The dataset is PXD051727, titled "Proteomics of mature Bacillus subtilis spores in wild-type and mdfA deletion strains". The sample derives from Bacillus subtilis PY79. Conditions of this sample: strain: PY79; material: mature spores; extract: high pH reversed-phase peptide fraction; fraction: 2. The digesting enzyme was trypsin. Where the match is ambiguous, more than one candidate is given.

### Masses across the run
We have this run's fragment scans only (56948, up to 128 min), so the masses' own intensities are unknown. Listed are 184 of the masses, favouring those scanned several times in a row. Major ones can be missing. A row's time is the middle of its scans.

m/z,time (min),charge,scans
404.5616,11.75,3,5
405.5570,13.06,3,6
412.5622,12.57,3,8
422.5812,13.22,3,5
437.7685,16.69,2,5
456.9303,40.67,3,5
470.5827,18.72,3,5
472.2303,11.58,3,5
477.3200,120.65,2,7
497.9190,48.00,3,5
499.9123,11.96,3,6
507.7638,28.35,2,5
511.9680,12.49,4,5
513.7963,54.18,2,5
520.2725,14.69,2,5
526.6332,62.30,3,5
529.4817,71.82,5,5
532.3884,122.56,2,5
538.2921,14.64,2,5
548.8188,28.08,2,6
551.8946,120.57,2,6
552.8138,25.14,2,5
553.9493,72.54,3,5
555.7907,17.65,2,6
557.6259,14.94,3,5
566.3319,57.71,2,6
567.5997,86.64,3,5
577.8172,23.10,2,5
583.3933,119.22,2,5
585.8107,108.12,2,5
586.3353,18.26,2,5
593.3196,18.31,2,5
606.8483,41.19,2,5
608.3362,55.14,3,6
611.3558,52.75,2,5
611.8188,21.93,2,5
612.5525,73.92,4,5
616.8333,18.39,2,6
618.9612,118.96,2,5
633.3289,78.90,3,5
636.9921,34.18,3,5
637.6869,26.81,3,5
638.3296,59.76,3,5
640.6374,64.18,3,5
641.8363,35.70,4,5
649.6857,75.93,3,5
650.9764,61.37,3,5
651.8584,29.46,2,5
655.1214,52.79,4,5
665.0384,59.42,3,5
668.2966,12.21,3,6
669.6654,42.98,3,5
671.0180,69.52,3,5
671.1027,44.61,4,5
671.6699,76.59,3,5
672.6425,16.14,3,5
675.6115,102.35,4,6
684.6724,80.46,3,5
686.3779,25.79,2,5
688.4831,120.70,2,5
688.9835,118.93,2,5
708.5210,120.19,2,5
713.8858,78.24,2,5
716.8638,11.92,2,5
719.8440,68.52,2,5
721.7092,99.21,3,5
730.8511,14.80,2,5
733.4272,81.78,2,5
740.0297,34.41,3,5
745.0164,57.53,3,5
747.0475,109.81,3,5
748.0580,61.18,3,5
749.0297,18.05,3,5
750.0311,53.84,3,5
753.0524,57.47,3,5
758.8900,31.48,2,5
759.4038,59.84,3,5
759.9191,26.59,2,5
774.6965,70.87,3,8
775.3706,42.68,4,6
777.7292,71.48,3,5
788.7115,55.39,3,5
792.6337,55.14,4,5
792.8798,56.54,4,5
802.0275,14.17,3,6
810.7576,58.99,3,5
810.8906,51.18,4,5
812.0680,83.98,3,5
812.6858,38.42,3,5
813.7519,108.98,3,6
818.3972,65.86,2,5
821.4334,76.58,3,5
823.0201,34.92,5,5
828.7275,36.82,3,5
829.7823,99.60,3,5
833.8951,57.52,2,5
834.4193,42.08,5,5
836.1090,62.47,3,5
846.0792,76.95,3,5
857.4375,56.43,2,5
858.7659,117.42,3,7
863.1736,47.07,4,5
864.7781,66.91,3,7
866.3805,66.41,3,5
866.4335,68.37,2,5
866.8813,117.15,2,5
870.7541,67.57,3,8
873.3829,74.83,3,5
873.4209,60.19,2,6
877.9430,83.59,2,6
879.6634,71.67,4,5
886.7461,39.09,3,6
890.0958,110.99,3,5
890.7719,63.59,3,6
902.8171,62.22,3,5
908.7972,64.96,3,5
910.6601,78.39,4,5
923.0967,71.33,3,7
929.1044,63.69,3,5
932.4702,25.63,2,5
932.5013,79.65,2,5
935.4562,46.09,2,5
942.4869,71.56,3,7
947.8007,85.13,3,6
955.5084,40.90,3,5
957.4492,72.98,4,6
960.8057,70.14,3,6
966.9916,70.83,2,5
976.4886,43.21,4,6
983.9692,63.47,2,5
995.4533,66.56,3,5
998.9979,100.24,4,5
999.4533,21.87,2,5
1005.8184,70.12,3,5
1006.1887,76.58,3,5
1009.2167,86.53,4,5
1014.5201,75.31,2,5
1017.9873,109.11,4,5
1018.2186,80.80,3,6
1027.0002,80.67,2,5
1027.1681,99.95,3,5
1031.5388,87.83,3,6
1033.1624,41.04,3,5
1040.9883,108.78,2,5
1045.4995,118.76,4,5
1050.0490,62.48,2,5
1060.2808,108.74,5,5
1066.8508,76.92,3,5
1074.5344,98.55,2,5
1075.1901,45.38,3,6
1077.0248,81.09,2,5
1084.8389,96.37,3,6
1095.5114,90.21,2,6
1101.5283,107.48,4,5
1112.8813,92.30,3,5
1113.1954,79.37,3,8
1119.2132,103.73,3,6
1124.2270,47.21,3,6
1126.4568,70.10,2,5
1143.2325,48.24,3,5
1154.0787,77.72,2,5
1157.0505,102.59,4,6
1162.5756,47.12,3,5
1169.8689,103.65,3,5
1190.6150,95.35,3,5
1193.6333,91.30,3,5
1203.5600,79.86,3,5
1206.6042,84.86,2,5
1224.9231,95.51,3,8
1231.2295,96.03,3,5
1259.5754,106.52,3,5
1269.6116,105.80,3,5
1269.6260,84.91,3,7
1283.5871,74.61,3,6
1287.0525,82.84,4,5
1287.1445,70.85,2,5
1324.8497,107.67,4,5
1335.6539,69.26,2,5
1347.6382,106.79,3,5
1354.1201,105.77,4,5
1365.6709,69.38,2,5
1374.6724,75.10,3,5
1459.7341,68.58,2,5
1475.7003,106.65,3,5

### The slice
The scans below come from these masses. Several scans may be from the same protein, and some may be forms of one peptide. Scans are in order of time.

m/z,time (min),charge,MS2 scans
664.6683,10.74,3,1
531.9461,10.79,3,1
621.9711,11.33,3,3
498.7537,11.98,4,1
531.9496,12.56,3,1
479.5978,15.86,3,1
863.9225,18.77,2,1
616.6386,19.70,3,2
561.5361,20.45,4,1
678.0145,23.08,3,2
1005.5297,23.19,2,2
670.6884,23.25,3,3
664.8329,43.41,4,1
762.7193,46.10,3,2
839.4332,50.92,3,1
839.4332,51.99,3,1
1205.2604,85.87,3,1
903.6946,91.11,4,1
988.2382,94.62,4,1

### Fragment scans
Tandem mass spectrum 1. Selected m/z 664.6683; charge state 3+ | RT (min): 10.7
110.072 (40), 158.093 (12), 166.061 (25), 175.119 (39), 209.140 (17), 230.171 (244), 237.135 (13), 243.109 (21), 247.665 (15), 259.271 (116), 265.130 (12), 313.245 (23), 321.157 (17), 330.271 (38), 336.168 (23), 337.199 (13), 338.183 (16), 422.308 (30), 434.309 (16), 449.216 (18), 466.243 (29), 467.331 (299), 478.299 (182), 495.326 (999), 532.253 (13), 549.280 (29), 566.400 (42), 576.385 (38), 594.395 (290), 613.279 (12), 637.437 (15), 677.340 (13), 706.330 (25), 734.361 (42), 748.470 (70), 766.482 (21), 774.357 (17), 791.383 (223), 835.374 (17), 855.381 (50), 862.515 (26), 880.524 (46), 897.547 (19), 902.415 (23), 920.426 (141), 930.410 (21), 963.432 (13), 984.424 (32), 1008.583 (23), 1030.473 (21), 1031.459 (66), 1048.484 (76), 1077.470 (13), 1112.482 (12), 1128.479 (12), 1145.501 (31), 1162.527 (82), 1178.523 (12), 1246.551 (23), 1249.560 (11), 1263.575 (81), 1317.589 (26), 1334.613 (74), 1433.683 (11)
Marked peaks:
y1 +R	175.12
y2 +Y	338.18
y3 +Q	466.24
y4 +M[Oxidation]	613.28
y7 +GGQ	855.38
y8 +E	984.42
y9 +Q	1112.48
b2 +K[TMT6plex]H	495.33
b3 +V	594.40
b5 +AT	766.48
b6 +N	880.52
b7 +Q	1008.58
y1-17	158.09
y2-17	321.16
y3-17	449.22
y4-64	549.28
y5-64	677.34
y6-64	734.36
y7-64	791.38
y8-64	920.43
y9-64	1048.48
y10-64	1162.53
y11-64	1263.58
y12-64	1334.61
y13-64	1433.68
b2-17	478.30
b3-18	576.39
b5-18	748.47
b6-18	862.52
a1	330.27
a2	467.33
a3	566.40
internal-HV-28	209.14
internal-HV	237.14
internal-NQ	243.11
immonium H	110.07
cleaved tag	230.17
Call: K[TMT6plex]HVATNQEGGQM[Oxidation]QYR
Probability: 99%
From: Catalase X (katX, P94377)

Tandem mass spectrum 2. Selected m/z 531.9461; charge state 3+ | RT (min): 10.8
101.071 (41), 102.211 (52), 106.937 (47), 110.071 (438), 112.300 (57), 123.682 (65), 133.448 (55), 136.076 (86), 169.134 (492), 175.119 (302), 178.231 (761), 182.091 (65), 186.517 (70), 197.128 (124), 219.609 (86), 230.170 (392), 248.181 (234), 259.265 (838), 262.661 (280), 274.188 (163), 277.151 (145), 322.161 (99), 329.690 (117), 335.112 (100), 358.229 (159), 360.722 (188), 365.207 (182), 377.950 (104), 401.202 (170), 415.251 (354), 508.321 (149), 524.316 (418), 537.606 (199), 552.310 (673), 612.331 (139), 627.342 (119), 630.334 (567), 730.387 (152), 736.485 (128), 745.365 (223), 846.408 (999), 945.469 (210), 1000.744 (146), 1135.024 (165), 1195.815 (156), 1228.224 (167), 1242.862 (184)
Marked peaks:
y1 +R	175.12
y2 +V	274.19
y5 +NQN	630.33
y6 +D	745.37
y7 +T	846.41
y8 +V	945.47
b1 +[TMT6plex]-Q	358.23
b2 +G	415.25
b3 +H	552.31
a3	524.32
internal-PV-28	169.13
internal-PV	197.13
immonium Q	101.07
immonium H	110.07
cleaved tag	230.17
Call: [TMT6plex]-QGHPVTDNQNVR
Probability: 99%
From: Catalase X (katX, P94377)

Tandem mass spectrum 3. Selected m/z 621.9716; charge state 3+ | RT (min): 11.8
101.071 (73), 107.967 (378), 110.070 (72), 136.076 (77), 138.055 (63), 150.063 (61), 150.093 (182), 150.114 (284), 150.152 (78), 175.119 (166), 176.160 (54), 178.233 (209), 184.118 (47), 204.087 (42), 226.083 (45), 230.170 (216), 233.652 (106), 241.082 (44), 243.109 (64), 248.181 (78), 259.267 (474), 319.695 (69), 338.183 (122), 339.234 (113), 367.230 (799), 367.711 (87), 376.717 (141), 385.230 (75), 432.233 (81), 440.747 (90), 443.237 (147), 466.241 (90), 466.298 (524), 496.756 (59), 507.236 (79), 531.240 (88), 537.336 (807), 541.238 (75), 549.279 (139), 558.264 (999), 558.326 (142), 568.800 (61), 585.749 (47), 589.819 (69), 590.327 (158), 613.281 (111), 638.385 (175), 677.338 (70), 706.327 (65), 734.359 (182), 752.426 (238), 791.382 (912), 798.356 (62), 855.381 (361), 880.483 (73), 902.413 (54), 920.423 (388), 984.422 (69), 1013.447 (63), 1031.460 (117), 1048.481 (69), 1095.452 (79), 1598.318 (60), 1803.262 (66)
Compared with scan 1, the neutral mass is about 128.09 Da lighter. Shared peaks include that scan's y1, y2, y3, y4, y7 and y8. Shifted by that mass: scan 1's b2 to 367.23 (b1 here), b3 to 466.30 (b2 here), b5 to 638.39 (b4 here), b6 to 752.43 (b5 here), b7 to 880.48 (b6 here).
Marked peaks:
y1 +R	175.12
y2 +Y	338.18
y3 +Q	466.24
y4 +M[Oxidation]	613.28
y6 +GQ	798.36
y7 +G	855.38
y8 +E	984.42
b1 +[TMT6plex]-H	367.23
b1(2+)	184.12
b2 +V	466.30
b2(2+)	233.65
b3 +A	537.34
b4 +T	638.39
b4(2+)	319.70
b5 +N	752.43
b5(2+)	376.72
b6 +Q	880.48
b6(2+)	440.75
y4-64	549.28
y5-64	677.34
y6-64	734.36
y7-64	791.38
y8-64	920.42
y9-64	1048.48
y9-17	1095.45
b5-18(2+)	367.71
b6-17(2+)	432.23
b7-17(2+)	496.76
a1	339.23
internal-NQ	243.11
immonium Q	101.07
immonium H	110.07
immonium Y	136.08
cleaved tag	230.17
Call: [TMT6plex]-HVATNQEGGQM[Oxidation]QYR
Probability: 99%
From: Catalase X (katX, P94377)

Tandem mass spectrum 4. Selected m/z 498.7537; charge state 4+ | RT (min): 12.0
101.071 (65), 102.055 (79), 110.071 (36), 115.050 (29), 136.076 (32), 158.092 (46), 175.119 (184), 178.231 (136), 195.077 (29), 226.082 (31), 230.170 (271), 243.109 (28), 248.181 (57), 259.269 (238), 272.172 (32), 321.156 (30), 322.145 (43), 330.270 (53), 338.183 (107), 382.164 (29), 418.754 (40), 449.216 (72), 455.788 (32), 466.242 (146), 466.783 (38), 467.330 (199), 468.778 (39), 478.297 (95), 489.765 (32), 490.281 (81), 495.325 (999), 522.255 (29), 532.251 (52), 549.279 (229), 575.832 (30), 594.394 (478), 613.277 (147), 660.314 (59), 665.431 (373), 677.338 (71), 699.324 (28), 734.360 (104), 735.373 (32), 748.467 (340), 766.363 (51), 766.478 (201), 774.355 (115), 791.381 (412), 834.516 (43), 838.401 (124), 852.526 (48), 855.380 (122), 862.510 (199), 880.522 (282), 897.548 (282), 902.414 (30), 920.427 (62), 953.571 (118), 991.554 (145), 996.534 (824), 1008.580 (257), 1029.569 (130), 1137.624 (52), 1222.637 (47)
Same neutral mass as scan 1, at another charge. Recurring here: scan 1's b5, b6, b7, y1, y2, y3, y4 and y7.
Marked peaks:
y1 +R	175.12
y2 +Y	338.18
y3 +Q	466.24
y4 +M[Oxidation]	613.28
y7 +GGQ	855.38
b2 +K[TMT6plex]H	495.33
b3 +V	594.39
b4 +A	665.43
b5 +T	766.48
b6 +N	880.52
b7 +Q	1008.58
b8 +E	1137.62
y1-17	158.09
y2-17	321.16
y3-17	449.22
y4-64	549.28
y5-64	677.34
y6-64	734.36
y7-64	791.38
y8-64	920.43
b2-17	478.30
b5-18	748.47
b6-18	862.51
b7-17	991.55
a1	330.27
a2	467.33
a6	852.53
internal-GG	115.05
internal-NQ	243.11
immonium Q	101.07
immonium E	102.06
immonium H	110.07
immonium Y	136.08
cleaved tag	230.17
Call: K[TMT6plex]HVATNQEGGQM[Oxidation]QYR
Probability: 99%
From: Catalase X (katX, P94377)

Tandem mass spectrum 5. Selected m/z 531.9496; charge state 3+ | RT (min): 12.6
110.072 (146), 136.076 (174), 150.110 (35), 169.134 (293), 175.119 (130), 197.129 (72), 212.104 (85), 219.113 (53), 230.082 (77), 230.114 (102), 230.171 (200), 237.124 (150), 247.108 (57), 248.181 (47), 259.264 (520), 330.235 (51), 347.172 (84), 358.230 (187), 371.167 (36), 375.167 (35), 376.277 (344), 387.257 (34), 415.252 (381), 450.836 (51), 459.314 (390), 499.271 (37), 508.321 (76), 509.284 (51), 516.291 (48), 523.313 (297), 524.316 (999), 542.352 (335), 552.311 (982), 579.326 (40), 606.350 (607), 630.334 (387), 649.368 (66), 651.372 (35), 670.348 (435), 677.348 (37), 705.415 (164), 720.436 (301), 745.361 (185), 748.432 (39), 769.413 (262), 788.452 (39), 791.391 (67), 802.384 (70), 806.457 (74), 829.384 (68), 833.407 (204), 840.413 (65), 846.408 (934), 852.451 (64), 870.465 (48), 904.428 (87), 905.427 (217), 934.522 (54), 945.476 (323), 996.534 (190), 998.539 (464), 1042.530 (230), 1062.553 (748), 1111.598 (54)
The same precursor as scan 2, but 2 min later. The peaks in common include that scan's b1, b2, b3, y1, y5, y6, y7 and y8.
Marked peaks:
y1 +R	175.12
y4 +QNV	516.29
y5 +N	630.33
y6 +D	745.36
y7 +T	846.41
y8 +V	945.48
y9 +P	1042.53
b1 +[TMT6plex]-Q	358.23
b2 +G	415.25
b3 +H	552.31
b4 +P	649.37
b5 +V	748.43
y7-17	829.38
a1	330.24
a2	387.26
a3	524.32
a5	720.44
immonium H	110.07
cleaved tag	230.17
Call: [TMT6plex]-QGHPVTDNQNVR
Probability: 99%
From: Catalase X (katX, P94377)

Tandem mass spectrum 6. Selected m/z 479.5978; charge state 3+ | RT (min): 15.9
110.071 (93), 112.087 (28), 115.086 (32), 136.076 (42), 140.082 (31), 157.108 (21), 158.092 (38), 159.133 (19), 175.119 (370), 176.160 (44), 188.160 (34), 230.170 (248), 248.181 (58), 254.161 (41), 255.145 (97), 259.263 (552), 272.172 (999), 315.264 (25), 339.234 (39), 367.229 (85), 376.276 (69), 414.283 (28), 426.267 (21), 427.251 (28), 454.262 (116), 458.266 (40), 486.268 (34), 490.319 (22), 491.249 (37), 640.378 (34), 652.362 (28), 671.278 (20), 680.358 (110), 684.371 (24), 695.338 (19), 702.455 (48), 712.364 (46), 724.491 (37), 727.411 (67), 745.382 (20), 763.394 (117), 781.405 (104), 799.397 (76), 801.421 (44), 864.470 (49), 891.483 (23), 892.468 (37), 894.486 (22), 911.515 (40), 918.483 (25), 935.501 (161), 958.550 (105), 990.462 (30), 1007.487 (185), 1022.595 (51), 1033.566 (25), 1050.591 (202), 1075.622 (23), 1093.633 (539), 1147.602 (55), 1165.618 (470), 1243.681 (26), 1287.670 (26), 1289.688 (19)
Marked peaks:
y1 +R	175.12
y2 +P	272.17
b1 +[TMT6plex]-H	367.23
b2 +S	454.26
b4 +PE	680.36
b5 +T	781.41
b6 +L	894.49
b7 +R	1050.59
b8 +D	1165.62
y1-18	157.11
y1-17	158.09
y2-18	254.16
y2-17	255.15
b5-18	763.39
b7-17	1033.57
b8-18	1147.60
a1	339.23
a2	426.27
a4	652.36
a7	1022.60
internal-TLRD	486.27
internal-PETLRD	712.36
immonium H	110.07
immonium R-17	112.09
cleaved tag	230.17
Call: [TMT6plex]-HSPETLRDPR
Probability: 99%
From: Catalase X (katX, P94377)

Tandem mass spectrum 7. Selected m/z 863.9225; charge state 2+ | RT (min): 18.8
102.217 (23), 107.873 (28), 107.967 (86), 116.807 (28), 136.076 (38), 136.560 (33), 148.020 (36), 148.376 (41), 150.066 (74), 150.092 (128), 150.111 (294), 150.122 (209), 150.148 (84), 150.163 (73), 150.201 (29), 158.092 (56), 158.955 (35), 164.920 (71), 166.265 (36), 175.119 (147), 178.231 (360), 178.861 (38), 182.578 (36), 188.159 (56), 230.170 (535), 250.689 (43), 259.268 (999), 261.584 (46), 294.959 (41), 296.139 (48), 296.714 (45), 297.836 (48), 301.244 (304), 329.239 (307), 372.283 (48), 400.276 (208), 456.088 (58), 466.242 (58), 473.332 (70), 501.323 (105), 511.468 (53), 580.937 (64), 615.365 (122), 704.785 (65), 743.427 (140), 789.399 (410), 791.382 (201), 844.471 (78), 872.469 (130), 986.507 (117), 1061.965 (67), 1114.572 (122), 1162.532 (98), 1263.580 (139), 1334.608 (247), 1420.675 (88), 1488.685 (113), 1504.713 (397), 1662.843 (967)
Relative to scan 3, this peptide measures about 137.06 Da lighter. Shared peaks include scan 3's y1 and y3. Shifted by that mass: scan 3's b2 to 329.24 (b1 here), b3 to 400.28 (b2 here), b4 to 501.32 (b3 here), b5 to 615.37 (b4 here), b6 to 743.43 (b5 here).
Marked peaks:
y1 +R	175.12
y3 +QY	466.24
b1 +[TMT6plex]-V	329.24
b2 +A	400.28
b3 +T	501.32
b4 +N	615.37
b5 +Q	743.43
b6 +E	872.47
b8 +GG	986.51
b9 +Q	1114.57
y1-17	158.09
y7-64	791.38
y10-64	1162.53
y11-64	1263.58
y12-64	1334.61
a1	301.24
a2	372.28
a3	473.33
a6	844.47
immonium Y	136.08
cleaved tag	230.17
Call: [TMT6plex]-VATNQEGGQM[Oxidation]QYR
Probability: 99%
From: Catalase X (katX, P94377)

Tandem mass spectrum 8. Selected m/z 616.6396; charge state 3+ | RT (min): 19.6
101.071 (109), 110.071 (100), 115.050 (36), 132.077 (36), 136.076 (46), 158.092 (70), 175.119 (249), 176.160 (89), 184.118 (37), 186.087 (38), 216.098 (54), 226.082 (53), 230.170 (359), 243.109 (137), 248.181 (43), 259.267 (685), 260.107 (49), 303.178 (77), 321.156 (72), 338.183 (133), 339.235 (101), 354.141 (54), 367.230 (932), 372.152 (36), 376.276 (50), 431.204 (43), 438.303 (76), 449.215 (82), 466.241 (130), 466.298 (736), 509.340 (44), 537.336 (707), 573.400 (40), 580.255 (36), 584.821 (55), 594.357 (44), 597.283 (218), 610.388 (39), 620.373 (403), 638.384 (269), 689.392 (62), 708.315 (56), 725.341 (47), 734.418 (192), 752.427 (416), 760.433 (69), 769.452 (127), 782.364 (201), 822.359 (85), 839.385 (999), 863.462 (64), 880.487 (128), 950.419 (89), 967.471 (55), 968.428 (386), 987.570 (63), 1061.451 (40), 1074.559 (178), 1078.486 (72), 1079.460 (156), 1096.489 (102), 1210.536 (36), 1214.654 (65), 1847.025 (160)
Relative to scan 3, the neutral mass is about 16.00 Da lighter. The peaks in common include that scan's b2, b3, b4, b5, b6, y1, y2 and y3. Shifted by that mass: that scan's y4 to 597.28, y6 to 782.36, y7 to 839.39, y8 to 968.43.
Marked peaks:
y1 +R	175.12
y2 +Y	338.18
y3 +Q	466.24
y4 +M	597.28
y5 +Q	725.34
y6 +G	782.36
y7 +G	839.39
y8 +E	968.43
y9 +Q	1096.49
y10 +N	1210.54
b1 +[TMT6plex]-H	367.23
b1(2+)	184.12
b2 +V	466.30
b3 +A	537.34
b4 +T	638.38
b5 +N	752.43
b6 +Q	880.49
y1-17	158.09
y2-17	321.16
y3-17	449.22
y4-17	580.26
y5-17	708.32
y7-17	822.36
y8-18	950.42
y9-18	1078.49
y9-17	1079.46
b4-18	620.37
b5-18	734.42
b6-17	863.46
a1	339.24
a2	438.30
a3	509.34
a4	610.39
internal-GG	115.05
internal-GQ	186.09
internal-TN	216.10
internal-NQ	243.11
internal-QM	260.11
internal-NQE-18	354.14
internal-NQE	372.15
immonium Q	101.07
immonium H	110.07
immonium Y	136.08
cleaved tag	230.17
Call: [TMT6plex]-HVATNQEGGQMQYR
Probability: 99%
From: Catalase X (katX, P94377)

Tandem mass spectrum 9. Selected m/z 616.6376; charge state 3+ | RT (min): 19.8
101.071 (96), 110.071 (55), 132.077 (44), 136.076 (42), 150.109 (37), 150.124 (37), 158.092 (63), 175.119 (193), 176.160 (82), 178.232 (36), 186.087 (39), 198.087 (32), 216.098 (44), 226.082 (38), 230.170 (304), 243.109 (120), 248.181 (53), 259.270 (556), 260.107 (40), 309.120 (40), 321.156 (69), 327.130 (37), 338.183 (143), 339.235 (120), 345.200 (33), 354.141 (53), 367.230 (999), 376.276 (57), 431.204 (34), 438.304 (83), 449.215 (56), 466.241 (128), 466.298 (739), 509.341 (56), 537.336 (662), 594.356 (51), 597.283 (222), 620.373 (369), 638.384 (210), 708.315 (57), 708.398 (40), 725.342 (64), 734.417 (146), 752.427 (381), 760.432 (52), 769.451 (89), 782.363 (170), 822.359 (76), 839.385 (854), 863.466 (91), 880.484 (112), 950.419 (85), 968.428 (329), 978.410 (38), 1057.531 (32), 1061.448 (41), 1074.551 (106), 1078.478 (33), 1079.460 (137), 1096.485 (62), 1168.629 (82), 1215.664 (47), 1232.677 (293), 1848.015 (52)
The same precursor as scan 8 and at about the same time. Recurring here: scan 8's y2, y3, y4, y5, y6, y7, y8 and y9.
Marked peaks:
y1 +R	175.12
y2 +Y	338.18
y3 +Q	466.24
y4 +M	597.28
y5 +Q	725.34
y6 +G	782.36
y7 +G	839.39
y8 +E	968.43
y9 +Q	1096.49
b1 +[TMT6plex]-H	367.23
b2 +V	466.30
b3 +A	537.34
b4 +T	638.38
b5 +N	752.43
b6 +Q	880.48
y1-17	158.09
y2-17	321.16
y3-17	449.22
y5-17	708.32
y7-17	822.36
y8-18	950.42
y9-18	1078.48
y9-17	1079.46
b4-18	620.37
b5-18	734.42
b6-17	863.47
a1	339.24
a2	438.30
a3	509.34
internal-GQ	186.09
internal-TN-18	198.09
internal-TN	216.10
internal-NQ	243.11
internal-QM	260.11
immonium Q	101.07
immonium H	110.07
immonium Y	136.08
cleaved tag	230.17
Call: [TMT6plex]-HVATNQEGGQMQYR
Probability: 99%
From: Catalase X (katX, P94377)

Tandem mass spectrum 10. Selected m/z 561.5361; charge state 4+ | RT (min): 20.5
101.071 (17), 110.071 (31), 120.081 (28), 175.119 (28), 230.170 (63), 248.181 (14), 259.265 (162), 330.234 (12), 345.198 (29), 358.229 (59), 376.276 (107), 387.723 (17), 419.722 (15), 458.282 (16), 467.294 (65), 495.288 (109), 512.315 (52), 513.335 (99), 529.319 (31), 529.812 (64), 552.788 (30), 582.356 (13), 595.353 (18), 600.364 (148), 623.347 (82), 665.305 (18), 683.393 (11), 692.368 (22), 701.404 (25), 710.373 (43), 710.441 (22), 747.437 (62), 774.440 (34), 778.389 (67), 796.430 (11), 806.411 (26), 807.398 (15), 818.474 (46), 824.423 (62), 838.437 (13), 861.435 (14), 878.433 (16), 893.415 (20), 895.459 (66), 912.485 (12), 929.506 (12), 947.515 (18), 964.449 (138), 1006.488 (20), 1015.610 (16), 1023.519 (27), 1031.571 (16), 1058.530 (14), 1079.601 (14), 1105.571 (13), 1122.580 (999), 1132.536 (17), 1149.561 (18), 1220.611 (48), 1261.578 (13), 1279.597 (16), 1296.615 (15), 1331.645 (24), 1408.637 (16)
Marked peaks:
y1 +K[TMT6plex]	376.28
y2 +H	513.34
y3 +S	600.36
y4 +F	747.44
y5 +A	818.47
y6 +E	947.52
y9 +GSE	1220.61
b1 +[TMT6plex]-Q	358.23
b2 +H	495.29
b3 +Q	623.35
b4 +S	710.37
b5 +N	824.42
b6 +A	895.46
b7 +Q	1023.52
b10 +GSE	1296.62
y3-18	582.36
y6-18	929.51
y10-17	1331.65
b4-18	692.37
b5-18	806.41
b5-17	807.40
b6-17	878.43
b7-17	1006.49
b9-18	1149.56
b10-17	1279.60
b11-17	1408.64
a1	330.23
a2	467.29
a3	595.35
a5	796.43
immonium Q	101.07
immonium H	110.07
immonium F	120.08
cleaved tag	230.17
Call: [TMT6plex]-QHQSNAQGSEEAFSHK[TMT6plex]
Probability: 99%
From: Catalase X (katX, P94377)
Probably mixed in: [TMT6plex]-DLAATC[Carbamidomethyl]SR [z=2] - y1 175.12, b2 458.28, b3 529.32, y6 665.31, b5 701.40, y7 778.39, b6 861.44

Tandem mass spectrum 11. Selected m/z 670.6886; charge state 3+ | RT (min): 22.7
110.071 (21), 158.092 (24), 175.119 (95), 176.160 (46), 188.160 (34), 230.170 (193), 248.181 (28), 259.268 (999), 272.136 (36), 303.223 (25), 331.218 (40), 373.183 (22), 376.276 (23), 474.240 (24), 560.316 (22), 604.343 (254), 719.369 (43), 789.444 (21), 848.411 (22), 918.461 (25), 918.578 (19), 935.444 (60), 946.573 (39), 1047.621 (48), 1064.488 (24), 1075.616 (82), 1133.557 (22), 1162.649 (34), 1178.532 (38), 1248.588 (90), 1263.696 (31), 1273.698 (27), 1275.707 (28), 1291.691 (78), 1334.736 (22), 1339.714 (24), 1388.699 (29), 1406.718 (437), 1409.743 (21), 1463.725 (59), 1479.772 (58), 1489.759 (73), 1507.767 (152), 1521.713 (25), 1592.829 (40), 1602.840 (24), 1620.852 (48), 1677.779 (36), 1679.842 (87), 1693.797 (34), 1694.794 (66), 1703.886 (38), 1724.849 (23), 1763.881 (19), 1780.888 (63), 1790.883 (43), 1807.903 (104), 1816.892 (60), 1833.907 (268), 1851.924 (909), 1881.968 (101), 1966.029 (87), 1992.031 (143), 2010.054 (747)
Marked peaks:
y1 +R	175.12
y5	604.34
y6 +D	719.37
y7 +E	848.41
y8 +S	935.44
y9 +E	1064.49
y10 +N	1178.53
y13 +SGK[TMT6plex]	1679.84
b1 +[TMT6plex]-T	331.22
b5	946.57
b6 +E	1075.62
b7 +S	1162.65
b8 +E	1291.69
b9 +D	1406.72
b10 +T	1507.77
b11 +L	1620.85
y1-17	158.09
y2-17	272.14
y3-17	373.18
b9-18	1388.70
b10-18	1489.76
b11-18	1602.84
b12-18	1703.89
a1	303.22
a5	918.58
a6	1047.62
a8	1263.70
a10	1479.77
precursor	2010.05
cleaved tag	230.17
Call: [TMT6plex]-TSGK[TMT6plex]NESEDTLTNR
Probability: 99%
From: Catalase X (katX, P94377)

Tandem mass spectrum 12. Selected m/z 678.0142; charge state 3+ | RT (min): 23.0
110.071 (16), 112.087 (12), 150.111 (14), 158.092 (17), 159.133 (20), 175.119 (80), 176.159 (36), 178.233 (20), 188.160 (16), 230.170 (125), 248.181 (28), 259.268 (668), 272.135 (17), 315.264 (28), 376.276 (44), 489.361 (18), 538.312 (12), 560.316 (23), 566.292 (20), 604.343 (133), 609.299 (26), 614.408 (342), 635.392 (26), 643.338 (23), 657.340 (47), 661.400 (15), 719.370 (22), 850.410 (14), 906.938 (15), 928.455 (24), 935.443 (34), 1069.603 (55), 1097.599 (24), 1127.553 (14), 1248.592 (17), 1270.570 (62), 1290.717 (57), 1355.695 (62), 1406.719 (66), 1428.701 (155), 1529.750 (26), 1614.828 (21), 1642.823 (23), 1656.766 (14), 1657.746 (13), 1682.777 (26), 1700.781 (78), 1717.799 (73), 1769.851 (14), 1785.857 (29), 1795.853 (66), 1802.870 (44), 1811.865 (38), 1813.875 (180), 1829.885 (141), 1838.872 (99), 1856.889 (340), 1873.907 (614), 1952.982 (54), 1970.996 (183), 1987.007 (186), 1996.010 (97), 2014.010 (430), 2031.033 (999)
Marked peaks:
y1 +R	175.12
y5	604.34
y6 +D	719.37
b6(2+)	538.31
b8(2+) +SE[Cation:Na]	657.34
b9 +D	1428.70
b10 +T	1529.75
b11 +L	1642.82
y1-17	158.09
y2-17	272.14
a11	1614.83
immonium R-17	112.09
cleaved tag	230.17
Call: [TMT6plex]-TSGK[TMT6plex]NESEDTLTNR, carrying a sodium ion in place of a proton (+21.982 Da) at an undetermined site
Probability: 40%
From: Catalase X (katX, P94377), if the peptide is right

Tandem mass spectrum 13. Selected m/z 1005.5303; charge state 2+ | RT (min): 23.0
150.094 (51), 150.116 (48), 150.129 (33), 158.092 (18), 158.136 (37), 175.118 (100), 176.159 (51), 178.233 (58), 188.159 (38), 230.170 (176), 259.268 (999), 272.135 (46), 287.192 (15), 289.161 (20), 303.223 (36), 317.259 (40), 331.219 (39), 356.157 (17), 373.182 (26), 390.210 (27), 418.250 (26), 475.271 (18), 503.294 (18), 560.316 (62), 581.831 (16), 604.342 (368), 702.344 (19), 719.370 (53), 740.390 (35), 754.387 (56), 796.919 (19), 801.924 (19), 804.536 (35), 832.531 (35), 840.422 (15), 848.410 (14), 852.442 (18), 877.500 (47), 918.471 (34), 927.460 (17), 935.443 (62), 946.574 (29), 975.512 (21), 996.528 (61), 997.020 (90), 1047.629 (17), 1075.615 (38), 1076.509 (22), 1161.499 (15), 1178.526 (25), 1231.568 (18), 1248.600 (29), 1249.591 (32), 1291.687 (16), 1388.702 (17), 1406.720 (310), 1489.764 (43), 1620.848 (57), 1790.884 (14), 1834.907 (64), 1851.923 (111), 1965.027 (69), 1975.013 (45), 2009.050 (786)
The same neutral mass as scan 11, in a different charge state and at about the same time. Shared peaks include that scan's b9, b11, y1, y5, y6, y7, y8 and y10.
Marked peaks:
y1 +R	175.12
y2 +N	289.16
y3 +T	390.21
y4 +L	503.29
y5 +T	604.34
y6 +D	719.37
y7 +E	848.41
y8 +S	935.44
y10 +NE	1178.53
y13(2+) +SGK[TMT6plex]	840.42
b1 +[TMT6plex]-T	331.22
b2 +S	418.25
b3 +G	475.27
b4 +K[TMT6plex]	832.53
b5 +N	946.57
b6 +E	1075.62
b7(2+) +S	581.83
b8 +E	1291.69
b9 +D	1406.72
b10(2+) +T	754.39
b11 +L	1620.85
b13(2+) +TN	918.47
y1-17	158.09
y2-17	272.14
y3-17	373.18
y6-17	702.34
y10-17	1161.50
b9-18	1388.70
b10-18	1489.76
b11-18(2+)	801.92
b12-18(2+)	852.44
a1	303.22
a4	804.54
precursor-18(2+)	996.53
precursor-17(2+)	997.02
cleaved tag	230.17
Call: [TMT6plex]-TSGK[TMT6plex]NESEDTLTNR
Probability: 99%
From: Catalase X (katX, P94377)

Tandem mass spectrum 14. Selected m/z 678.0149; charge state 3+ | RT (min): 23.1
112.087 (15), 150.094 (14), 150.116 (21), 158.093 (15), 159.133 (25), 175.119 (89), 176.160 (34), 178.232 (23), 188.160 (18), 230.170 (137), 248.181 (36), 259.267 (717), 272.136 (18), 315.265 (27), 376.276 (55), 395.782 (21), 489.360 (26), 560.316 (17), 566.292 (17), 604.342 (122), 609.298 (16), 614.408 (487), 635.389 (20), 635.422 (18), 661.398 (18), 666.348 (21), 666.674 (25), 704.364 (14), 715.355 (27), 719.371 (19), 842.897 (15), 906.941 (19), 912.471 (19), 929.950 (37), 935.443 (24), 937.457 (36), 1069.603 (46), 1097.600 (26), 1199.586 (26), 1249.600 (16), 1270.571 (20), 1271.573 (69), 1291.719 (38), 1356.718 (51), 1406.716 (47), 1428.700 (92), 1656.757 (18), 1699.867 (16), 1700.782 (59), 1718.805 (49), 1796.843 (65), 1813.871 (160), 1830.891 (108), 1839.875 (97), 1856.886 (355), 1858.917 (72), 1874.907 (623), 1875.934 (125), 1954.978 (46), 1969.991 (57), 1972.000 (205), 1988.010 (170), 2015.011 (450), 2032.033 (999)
Marked peaks:
y1 +R	175.12
y5	604.34
y6 +D	719.37
y8 +SE	935.44
b6	1097.60
b9 +SED	1428.70
y1-17	158.09
y2-17	272.14
y13-17(2+)	842.90
a6	1069.60
precursor	2032.03
immonium R-17	112.09
cleaved tag	230.17
Call: [TMT6plex]-TSGK[TMT6plex]NESEDTLTNR with a sodium ion in place of a proton (+21.982 Da); the site is not settled
Probability: 40%
From: Catalase X (katX, P94377), if the peptide is right

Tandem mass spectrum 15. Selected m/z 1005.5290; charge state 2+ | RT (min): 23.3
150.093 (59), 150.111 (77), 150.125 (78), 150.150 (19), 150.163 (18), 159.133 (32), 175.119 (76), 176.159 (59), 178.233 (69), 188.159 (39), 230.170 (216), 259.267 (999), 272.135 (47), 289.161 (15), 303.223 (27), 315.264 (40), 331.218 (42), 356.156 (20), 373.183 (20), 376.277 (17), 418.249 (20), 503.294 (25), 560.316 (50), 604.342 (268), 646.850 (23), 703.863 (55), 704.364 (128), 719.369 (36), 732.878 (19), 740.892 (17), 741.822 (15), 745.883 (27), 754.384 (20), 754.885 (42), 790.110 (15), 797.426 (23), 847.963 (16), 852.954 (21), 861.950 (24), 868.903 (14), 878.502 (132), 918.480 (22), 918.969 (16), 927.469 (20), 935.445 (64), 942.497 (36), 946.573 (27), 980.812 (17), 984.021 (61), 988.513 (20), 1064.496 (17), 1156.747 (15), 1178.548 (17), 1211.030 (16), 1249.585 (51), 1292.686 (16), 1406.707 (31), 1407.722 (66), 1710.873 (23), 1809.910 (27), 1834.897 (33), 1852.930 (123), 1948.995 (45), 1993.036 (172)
The same neutral mass as scan 11, at another charge. Shared peaks include scan 11's b1, b5, b9, y1, y5, y6, y8 and y9.
Marked peaks:
y1 +R	175.12
y2 +N	289.16
y4 +LT	503.29
y5 +T	604.34
y6 +D	719.37
y8 +SE	935.45
y9 +E	1064.50
b1 +[TMT6plex]-T	331.22
b2 +S	418.25
b5 +GK[TMT6plex]N	946.57
b9	1406.71
b9(2+)	703.86
b10(2+) +T	754.38
b13(2+) +LTN	918.48
y2-17	272.14
y3-17	373.18
b10-17(2+)	745.88
a1	303.22
cleaved tag	230.17
Call: [TMT6plex]-TSGK[TMT6plex]NESEDTLTNR
Probability: 99%
From: Catalase X (katX, P94377)

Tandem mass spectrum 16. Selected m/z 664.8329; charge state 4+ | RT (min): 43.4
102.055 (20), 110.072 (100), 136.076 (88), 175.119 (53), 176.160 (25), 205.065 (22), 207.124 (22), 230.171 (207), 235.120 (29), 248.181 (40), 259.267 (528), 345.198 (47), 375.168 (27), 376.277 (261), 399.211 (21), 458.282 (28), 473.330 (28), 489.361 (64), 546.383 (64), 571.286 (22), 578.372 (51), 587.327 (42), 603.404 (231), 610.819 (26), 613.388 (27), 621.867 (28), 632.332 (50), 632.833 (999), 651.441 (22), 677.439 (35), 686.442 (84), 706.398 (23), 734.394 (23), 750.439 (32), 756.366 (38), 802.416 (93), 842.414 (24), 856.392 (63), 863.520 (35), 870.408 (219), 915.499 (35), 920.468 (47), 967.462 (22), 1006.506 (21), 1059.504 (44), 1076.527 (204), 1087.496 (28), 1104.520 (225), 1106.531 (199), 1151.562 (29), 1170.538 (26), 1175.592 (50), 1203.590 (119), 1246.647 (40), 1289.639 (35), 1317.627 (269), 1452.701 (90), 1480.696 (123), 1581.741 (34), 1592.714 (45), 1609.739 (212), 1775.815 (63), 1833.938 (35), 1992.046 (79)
Marked peaks:
y1 +K[TMT6plex]	376.28
y2 +L	489.36
y3 +G	546.38
y4 +G	603.40
y5 +M[Oxidation]	750.44
y6 +I	863.52
b5	571.29
b7 +GQ	756.37
b8 +N	870.41
b9 +P	967.46
b10 +H	1104.52
b11 +V	1203.59
b12 +N	1317.63
b13 +Y	1480.70
b14 +E	1609.74
y5-64	686.44
y16-17(2+)	1006.51
b10-17	1087.50
b14-17	1592.71
b16-18	1775.82
a8	842.41
a10	1076.53
a11	1175.59
a12	1289.64
a13	1452.70
a14	1581.74
internal-IM[Oxidation]GG	375.17
immonium E	102.06
immonium H	110.07
immonium Y	136.08
cleaved tag	230.17
Call: VDRAEGQNPHVNYEPSIM[Oxidation]GGLK[TMT6plex]
Probability: 90%
From: Catalase X (katX, P94377)

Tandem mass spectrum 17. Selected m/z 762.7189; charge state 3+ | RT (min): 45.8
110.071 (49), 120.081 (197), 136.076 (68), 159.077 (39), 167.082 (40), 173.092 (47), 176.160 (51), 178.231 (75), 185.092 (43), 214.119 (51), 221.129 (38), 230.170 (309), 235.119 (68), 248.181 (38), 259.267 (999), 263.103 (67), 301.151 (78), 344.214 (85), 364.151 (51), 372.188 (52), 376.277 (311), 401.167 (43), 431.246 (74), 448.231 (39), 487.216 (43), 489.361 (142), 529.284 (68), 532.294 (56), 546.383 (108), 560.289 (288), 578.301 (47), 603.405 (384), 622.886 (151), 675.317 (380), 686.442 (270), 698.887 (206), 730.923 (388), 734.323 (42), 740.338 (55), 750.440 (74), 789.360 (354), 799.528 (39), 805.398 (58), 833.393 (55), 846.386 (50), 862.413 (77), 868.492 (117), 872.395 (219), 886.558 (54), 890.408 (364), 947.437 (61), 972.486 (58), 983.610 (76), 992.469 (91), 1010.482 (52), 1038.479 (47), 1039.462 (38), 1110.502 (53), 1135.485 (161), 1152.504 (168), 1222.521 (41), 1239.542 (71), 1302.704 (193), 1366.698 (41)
Against scan 16, the neutral mass is about 370.17 Da lighter. The peaks in common include that scan's y1, y2, y3, y4 and y5.
Marked peaks:
y1 +K[TMT6plex]	376.28
y2 +L	489.36
y3 +G	546.38
y4 +G	603.41
y5 +M[Oxidation]	750.44
b7	734.32
b8 +V	833.39
b9 +N	947.44
b10 +Y	1110.50
b11 +E	1239.54
y5-64	686.44
y6-64	799.53
y7-64	886.56
y8-64	983.61
b11-17	1222.52
a2	173.09
a8	805.40
internal-NPHV	448.23
internal-PHVNYE	740.34
immonium H	110.07
immonium Y	136.08
cleaved tag	230.17
Call: AEGQNPHVNYEPSIM[Oxidation]GGLK[TMT6plex]
Probability: 99%
From: Catalase X (katX, P94377)

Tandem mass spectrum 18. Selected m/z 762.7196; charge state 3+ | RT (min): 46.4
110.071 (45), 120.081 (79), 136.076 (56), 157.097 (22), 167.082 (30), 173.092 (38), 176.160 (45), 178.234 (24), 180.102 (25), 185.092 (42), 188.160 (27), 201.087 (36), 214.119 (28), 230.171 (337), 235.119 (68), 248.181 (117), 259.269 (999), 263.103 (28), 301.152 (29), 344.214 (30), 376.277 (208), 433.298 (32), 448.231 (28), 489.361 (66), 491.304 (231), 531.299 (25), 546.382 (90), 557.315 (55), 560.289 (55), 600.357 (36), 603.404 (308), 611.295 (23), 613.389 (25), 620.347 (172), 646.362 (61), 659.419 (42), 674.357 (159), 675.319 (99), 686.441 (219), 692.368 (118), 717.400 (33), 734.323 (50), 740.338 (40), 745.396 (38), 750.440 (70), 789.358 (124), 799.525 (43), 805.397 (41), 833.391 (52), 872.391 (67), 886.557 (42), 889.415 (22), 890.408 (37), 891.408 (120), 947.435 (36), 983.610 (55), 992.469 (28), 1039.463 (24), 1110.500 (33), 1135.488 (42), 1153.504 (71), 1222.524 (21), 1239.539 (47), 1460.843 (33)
The same precursor as scan 17. Recurring here: scan 17's b9, b10, b11, y1, y2, y3, y4 and y5.
Marked peaks:
y1 +K[TMT6plex]	376.28
y2 +L	489.36
y3 +G	546.38
y4 +G	603.40
y5 +M[Oxidation]	750.44
b2 +AE	201.09
b7	734.32
b8 +V	833.39
b9 +N	947.44
b10 +Y	1110.50
b11 +E	1239.54
y5-64	686.44
y6-64	799.53
y7-64	886.56
y8-64	983.61
b11-17	1222.52
a2	173.09
a8	805.40
internal-NPHV	448.23
internal-PHVNY	611.30
internal-PHVNYE	740.34
immonium H	110.07
immonium Y	136.08
cleaved tag	230.17
Call: AEGQNPHVNYEPSIM[Oxidation]GGLK[TMT6plex]
Probability: 99%
From: Catalase X (katX, P94377)

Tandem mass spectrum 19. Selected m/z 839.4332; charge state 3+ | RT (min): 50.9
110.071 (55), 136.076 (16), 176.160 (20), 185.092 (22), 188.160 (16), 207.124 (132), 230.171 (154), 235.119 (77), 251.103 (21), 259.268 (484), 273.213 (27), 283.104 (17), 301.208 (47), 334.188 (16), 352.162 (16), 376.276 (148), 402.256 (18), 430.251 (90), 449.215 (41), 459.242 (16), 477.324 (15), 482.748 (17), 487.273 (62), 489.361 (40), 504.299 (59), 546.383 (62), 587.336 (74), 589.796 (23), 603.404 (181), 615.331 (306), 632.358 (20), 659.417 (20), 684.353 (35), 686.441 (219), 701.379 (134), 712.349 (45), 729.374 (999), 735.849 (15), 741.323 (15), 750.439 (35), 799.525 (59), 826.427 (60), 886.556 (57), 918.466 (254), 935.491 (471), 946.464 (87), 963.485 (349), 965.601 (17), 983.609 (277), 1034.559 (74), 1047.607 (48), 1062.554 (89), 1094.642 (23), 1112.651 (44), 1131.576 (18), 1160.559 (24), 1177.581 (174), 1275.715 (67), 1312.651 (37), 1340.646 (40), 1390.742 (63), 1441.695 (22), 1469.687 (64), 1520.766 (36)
Relative to scan 18, the neutral mass is about 230.14 Da heavier. The peaks in common include scan 18's y1, y2, y3, y4 and y5. Moved by the same mass: scan 18's b9 to 1177.58, b10 to 1340.65, b11 to 1469.69.
Marked peaks:
y1 +K[TMT6plex]	376.28
y2 +L	489.36
y3 +G	546.38
y4 +G	603.40
y5 +M[Oxidation]	750.44
y8 +PSI	1047.61
b1 +[TMT6plex]-A	301.21
b2 +E	430.25
b3 +G	487.27
b4 +Q	615.33
b5 +N	729.37
b6 +P	826.43
b7 +H	963.49
b8 +V	1062.55
b9 +N[Deamidated]	1177.58
b10 +Y	1340.65
b11 +E	1469.69
y5-64	686.44
y6-64	799.53
y7-64	886.56
y8-64	983.61
y9-64	1112.65
y10-64	1275.72
y11-64	1390.74
b5-17	712.35
b7-17	946.46
b9-17	1160.56
a1	273.21
a2	402.26
a4	587.34
a5	701.38
a7	935.49
a8	1034.56
a10	1312.65
a11	1441.70
internal-PS	185.09
internal-PH-28	207.12
internal-PH	235.12
internal-PHV	334.19
internal-HVN[Deamidated]	352.16
internal-PHVN[Deamidated]	449.22
internal-PHVN[Deamidated]YE	741.32
immonium H	110.07
immonium Y	136.08
cleaved tag	230.17
Call: [TMT6plex]-AEGQNPHVN[Deamidated]YEPSIM[Oxidation]GGLK[TMT6plex]
Probability: 99%
From: Catalase X (katX, P94377)

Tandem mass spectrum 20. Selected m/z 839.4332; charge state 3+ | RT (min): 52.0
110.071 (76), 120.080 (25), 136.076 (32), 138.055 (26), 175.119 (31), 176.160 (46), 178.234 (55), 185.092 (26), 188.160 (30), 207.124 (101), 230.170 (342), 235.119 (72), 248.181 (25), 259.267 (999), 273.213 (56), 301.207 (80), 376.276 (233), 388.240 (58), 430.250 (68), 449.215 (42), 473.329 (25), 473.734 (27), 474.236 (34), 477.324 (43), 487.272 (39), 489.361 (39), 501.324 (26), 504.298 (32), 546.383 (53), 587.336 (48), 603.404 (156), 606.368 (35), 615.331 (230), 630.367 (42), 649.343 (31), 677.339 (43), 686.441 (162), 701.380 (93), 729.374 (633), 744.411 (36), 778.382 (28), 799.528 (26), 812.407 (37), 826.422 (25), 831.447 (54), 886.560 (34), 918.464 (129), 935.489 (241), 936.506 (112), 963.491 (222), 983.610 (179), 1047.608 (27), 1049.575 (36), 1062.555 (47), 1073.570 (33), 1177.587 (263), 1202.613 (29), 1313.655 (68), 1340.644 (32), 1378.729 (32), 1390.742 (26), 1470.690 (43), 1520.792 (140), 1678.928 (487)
The same precursor as scan 19. Recurring here: that scan's b8, b9, b10, y1, y2, y3, y4 and y8.
Marked peaks:
y1 +K[TMT6plex]	376.28
y2 +L	489.36
y3 +G	546.38
y4 +G	603.40
y8	1047.61
b1 +[TMT6plex]-A	301.21
b2 +E	430.25
b3 +G	487.27
b4 +Q	615.33
b5 +N	729.37
b6 +P	826.42
b7 +H	963.49
b8 +V	1062.56
b9 +N[Deamidated]	1177.59
b10 +Y	1340.64
y5-64	686.44
y6-64	799.53
y7-64	886.56
y8-64	983.61
y11-64	1390.74
b7-17(2+)	473.73
a1	273.21
a4	587.34
a5	701.38
a7	935.49
internal-PHVN[Deamidated]	449.22
immonium H	110.07
immonium Y	136.08
cleaved tag	230.17
Call: [TMT6plex]-AEGQNPHVN[Deamidated]YEPSIM[Oxidation]GGLK[TMT6plex]
Probability: 98%
From: Catalase X (katX, P94377)

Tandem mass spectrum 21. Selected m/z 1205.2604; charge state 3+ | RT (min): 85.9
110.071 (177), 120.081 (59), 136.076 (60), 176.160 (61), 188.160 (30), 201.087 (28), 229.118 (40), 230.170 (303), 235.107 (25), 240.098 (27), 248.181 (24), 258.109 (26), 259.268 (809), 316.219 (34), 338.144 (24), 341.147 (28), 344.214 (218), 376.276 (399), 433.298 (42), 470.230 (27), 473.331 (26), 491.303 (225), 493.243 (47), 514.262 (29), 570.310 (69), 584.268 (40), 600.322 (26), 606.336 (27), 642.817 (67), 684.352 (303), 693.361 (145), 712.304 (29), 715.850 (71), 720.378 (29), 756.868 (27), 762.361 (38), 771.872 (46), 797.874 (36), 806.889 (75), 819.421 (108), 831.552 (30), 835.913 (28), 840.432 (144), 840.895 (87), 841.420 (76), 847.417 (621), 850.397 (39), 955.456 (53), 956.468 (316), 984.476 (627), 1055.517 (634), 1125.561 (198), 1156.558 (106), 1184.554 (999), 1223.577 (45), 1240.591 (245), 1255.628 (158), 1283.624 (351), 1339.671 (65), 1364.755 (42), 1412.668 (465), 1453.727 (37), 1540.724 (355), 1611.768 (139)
Marked peaks:
y1 +K[TMT6plex]	376.28
y2 +D	491.30
y3 +D	606.34
y4 +S	693.36
y5 +F	840.43
y6 +D	955.46
y8 +GL	1125.56
y9 +D	1240.59
y10 +V	1339.67
b1 +[TMT6plex]-N	344.21
b3 +PE	570.31
b4 +N	684.35
b5 +Y	847.42
b6 +H	984.48
b7 +A	1055.52
b8 +E	1184.55
b9 +V	1283.62
b10 +E	1412.67
b11 +Q	1540.72
b12 +A	1611.77
y20-17(2+)	1156.56
b8-17(2+)	584.27
b12-17(2+)	797.87
b13-18(2+)	840.90
a1	316.22
a5	819.42
a9	1255.63
internal-AE	201.09
internal-EV	229.12
internal-SF	235.11
internal-EQ-18	240.10
internal-EQ	258.11
internal-HAE	338.14
internal-PEN	341.15
internal-PENYHA	712.30
immonium H	110.07
immonium F	120.08
immonium Y	136.08
cleaved tag	230.17
Call: [TMT6plex]-NPENYHAEVEQASFGTGVLVDGLDFSDDK[TMT6plex] as its M+2 isotope
Probability: 98%
From: Catalase X (katX, P94377)

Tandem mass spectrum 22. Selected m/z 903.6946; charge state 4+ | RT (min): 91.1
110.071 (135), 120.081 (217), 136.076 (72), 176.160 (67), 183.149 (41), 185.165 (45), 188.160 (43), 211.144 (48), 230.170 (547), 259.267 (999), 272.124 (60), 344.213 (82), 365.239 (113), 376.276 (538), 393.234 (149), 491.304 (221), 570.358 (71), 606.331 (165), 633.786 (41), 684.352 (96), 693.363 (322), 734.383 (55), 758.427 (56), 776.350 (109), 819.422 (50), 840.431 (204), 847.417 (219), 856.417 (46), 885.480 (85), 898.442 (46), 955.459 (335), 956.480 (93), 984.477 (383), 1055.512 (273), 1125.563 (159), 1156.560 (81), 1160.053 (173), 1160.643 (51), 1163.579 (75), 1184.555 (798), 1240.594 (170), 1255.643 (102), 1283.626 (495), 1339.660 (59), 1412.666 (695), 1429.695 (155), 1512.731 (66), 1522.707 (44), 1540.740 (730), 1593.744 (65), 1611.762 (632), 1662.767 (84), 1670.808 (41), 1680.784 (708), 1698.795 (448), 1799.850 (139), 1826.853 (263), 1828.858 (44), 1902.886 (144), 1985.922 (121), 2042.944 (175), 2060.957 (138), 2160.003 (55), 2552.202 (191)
Marked peaks:
y1 +K[TMT6plex]	376.28
y2 +D	491.30
y3 +D	606.33
y4 +S	693.36
y5 +F	840.43
y6 +D	955.46
y8 +GL	1125.56
y9 +D	1240.59
y10 +V	1339.66
b1 +[TMT6plex]-N	344.21
b4 +PEN	684.35
b5 +Y	847.42
b6 +H	984.48
b7 +A	1055.51
b8 +E	1184.56
b9 +V	1283.63
b10 +E	1412.67
b12 +QA	1611.76
b13 +S	1698.80
b15 +FG	1902.89
b17 +TG	2060.96
y20-17(2+)	1156.56
y26-18(2+)	1512.73
b11-18	1522.71
b12-18	1593.74
b13-18	1680.78
b16-18	1985.92
b17-18	2042.94
a5	819.42
a6	956.48
a13	1670.81
internal-VDG	272.12
immonium H	110.07
immonium F	120.08
immonium Y	136.08
cleaved tag	230.17
Call: [TMT6plex]-NPENYHAEVEQASFGTGVLVDGLDFSDDK[TMT6plex]
Probability: 99%
From: Catalase X (katX, P94377)

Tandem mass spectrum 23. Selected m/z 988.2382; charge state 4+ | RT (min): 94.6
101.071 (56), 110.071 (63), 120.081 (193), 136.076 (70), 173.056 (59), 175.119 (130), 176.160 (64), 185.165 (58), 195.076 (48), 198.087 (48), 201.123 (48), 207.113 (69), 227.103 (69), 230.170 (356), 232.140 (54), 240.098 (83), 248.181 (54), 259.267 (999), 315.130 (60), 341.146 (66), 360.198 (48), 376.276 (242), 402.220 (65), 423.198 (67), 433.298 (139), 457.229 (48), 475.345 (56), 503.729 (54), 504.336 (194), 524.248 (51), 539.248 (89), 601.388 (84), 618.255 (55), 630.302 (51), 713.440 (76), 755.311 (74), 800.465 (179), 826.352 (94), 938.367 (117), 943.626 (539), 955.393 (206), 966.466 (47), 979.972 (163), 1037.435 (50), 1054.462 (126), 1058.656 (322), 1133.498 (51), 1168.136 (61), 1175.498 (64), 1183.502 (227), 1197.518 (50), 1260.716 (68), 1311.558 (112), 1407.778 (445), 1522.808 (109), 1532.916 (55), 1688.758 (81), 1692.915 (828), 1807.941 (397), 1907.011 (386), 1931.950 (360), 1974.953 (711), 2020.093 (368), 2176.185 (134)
Marked peaks:
y1 +R	175.12
y2 +G	232.14
y3 +Q	360.20
y6 +K[TMT6plex]LL	943.63
y7 +D	1058.66
y9 +SD	1260.72
y10 +F	1407.78
y11 +D	1522.81
y13 +GL	1692.92
y14 +D	1807.94
y15 +V	1907.01
y16 +L	2020.09
y18 +GV	2176.19
b3 +NPE	341.15
b5 +NY	618.26
b6 +H	755.31
b7 +A	826.35
b8 +E	955.39
b9 +V	1054.46
b10 +E	1183.50
b11 +Q	1311.56
b2-17	195.08
b8-17	938.37
b9-17	1037.44
internal-DG	173.06
internal-PE	227.10
immonium Q	101.07
immonium H	110.07
immonium F	120.08
immonium Y	136.08
cleaved tag	230.17
Call: NPENYHAEVEQASFGTGVLVDGLDFSDDK[TMT6plex]LLQGR
Probability: 99%
From: Catalase X (katX, P94377)

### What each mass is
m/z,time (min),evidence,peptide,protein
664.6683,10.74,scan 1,K[TMT6plex]HVATNQEGGQM[Oxidation]QYR,katX
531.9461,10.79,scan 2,[TMT6plex]-QGHPVTDNQNVR,katX
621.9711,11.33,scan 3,[TMT6plex]-HVATNQEGGQM[Oxidation]QYR,katX
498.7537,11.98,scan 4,K[TMT6plex]HVATNQEGGQM[Oxidation]QYR,katX
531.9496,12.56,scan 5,[TMT6plex]-QGHPVTDNQNVR,katX
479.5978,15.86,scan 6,[TMT6plex]-HSPETLRDPR,katX
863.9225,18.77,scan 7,[TMT6plex]-VATNQEGGQM[Oxidation]QYR,katX
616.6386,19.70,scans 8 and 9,[TMT6plex]-HVATNQEGGQMQYR,katX
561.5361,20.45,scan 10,[TMT6plex]-QHQSNAQGSEEAFSHK[TMT6plex],katX
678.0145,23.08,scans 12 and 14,"[TMT6plex]-TSGK[TMT6plex]NESEDTLTNR and a sodium ion in place of a proton (+21.982 Da), position not fixed by the fragments (only a guess)","katX, if the peptide is right"
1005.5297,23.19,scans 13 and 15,[TMT6plex]-TSGK[TMT6plex]NESEDTLTNR,katX
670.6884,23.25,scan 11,[TMT6plex]-TSGK[TMT6plex]NESEDTLTNR,katX
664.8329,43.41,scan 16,VDRAEGQNPHVNYEPSIM[Oxidation]GGLK[TMT6plex],katX
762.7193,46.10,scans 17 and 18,AEGQNPHVNYEPSIM[Oxidation]GGLK[TMT6plex],katX
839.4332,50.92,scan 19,[TMT6plex]-AEGQNPHVN[Deamidated]YEPSIM[Oxidation]GGLK[TMT6plex],katX
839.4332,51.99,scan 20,[TMT6plex]-AEGQNPHVN[Deamidated]YEPSIM[Oxidation]GGLK[TMT6plex],katX
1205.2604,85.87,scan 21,[TMT6plex]-NPENYHAEVEQASFGTGVLVDGLDFSDDK[TMT6plex] as its M+2 isotope,katX
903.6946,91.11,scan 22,[TMT6plex]-NPENYHAEVEQASFGTGVLVDGLDFSDDK[TMT6plex],katX
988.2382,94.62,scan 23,NPENYHAEVEQASFGTGVLVDGLDFSDDK[TMT6plex]LLQGR,katX

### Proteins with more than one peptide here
- Scans 1, 2, 3, 4, 5, 6, 7, 8, 9, 10, 11, 13, 15, 16, 17, 18, 19, 20, 21, 22 and 23: 11 peptides of Catalase X (katX, P94377). These scans cover residues 9-50, 134-143, 334-367 and 393-429 of its 547 residues. Scans 12 and 14 may belong here too.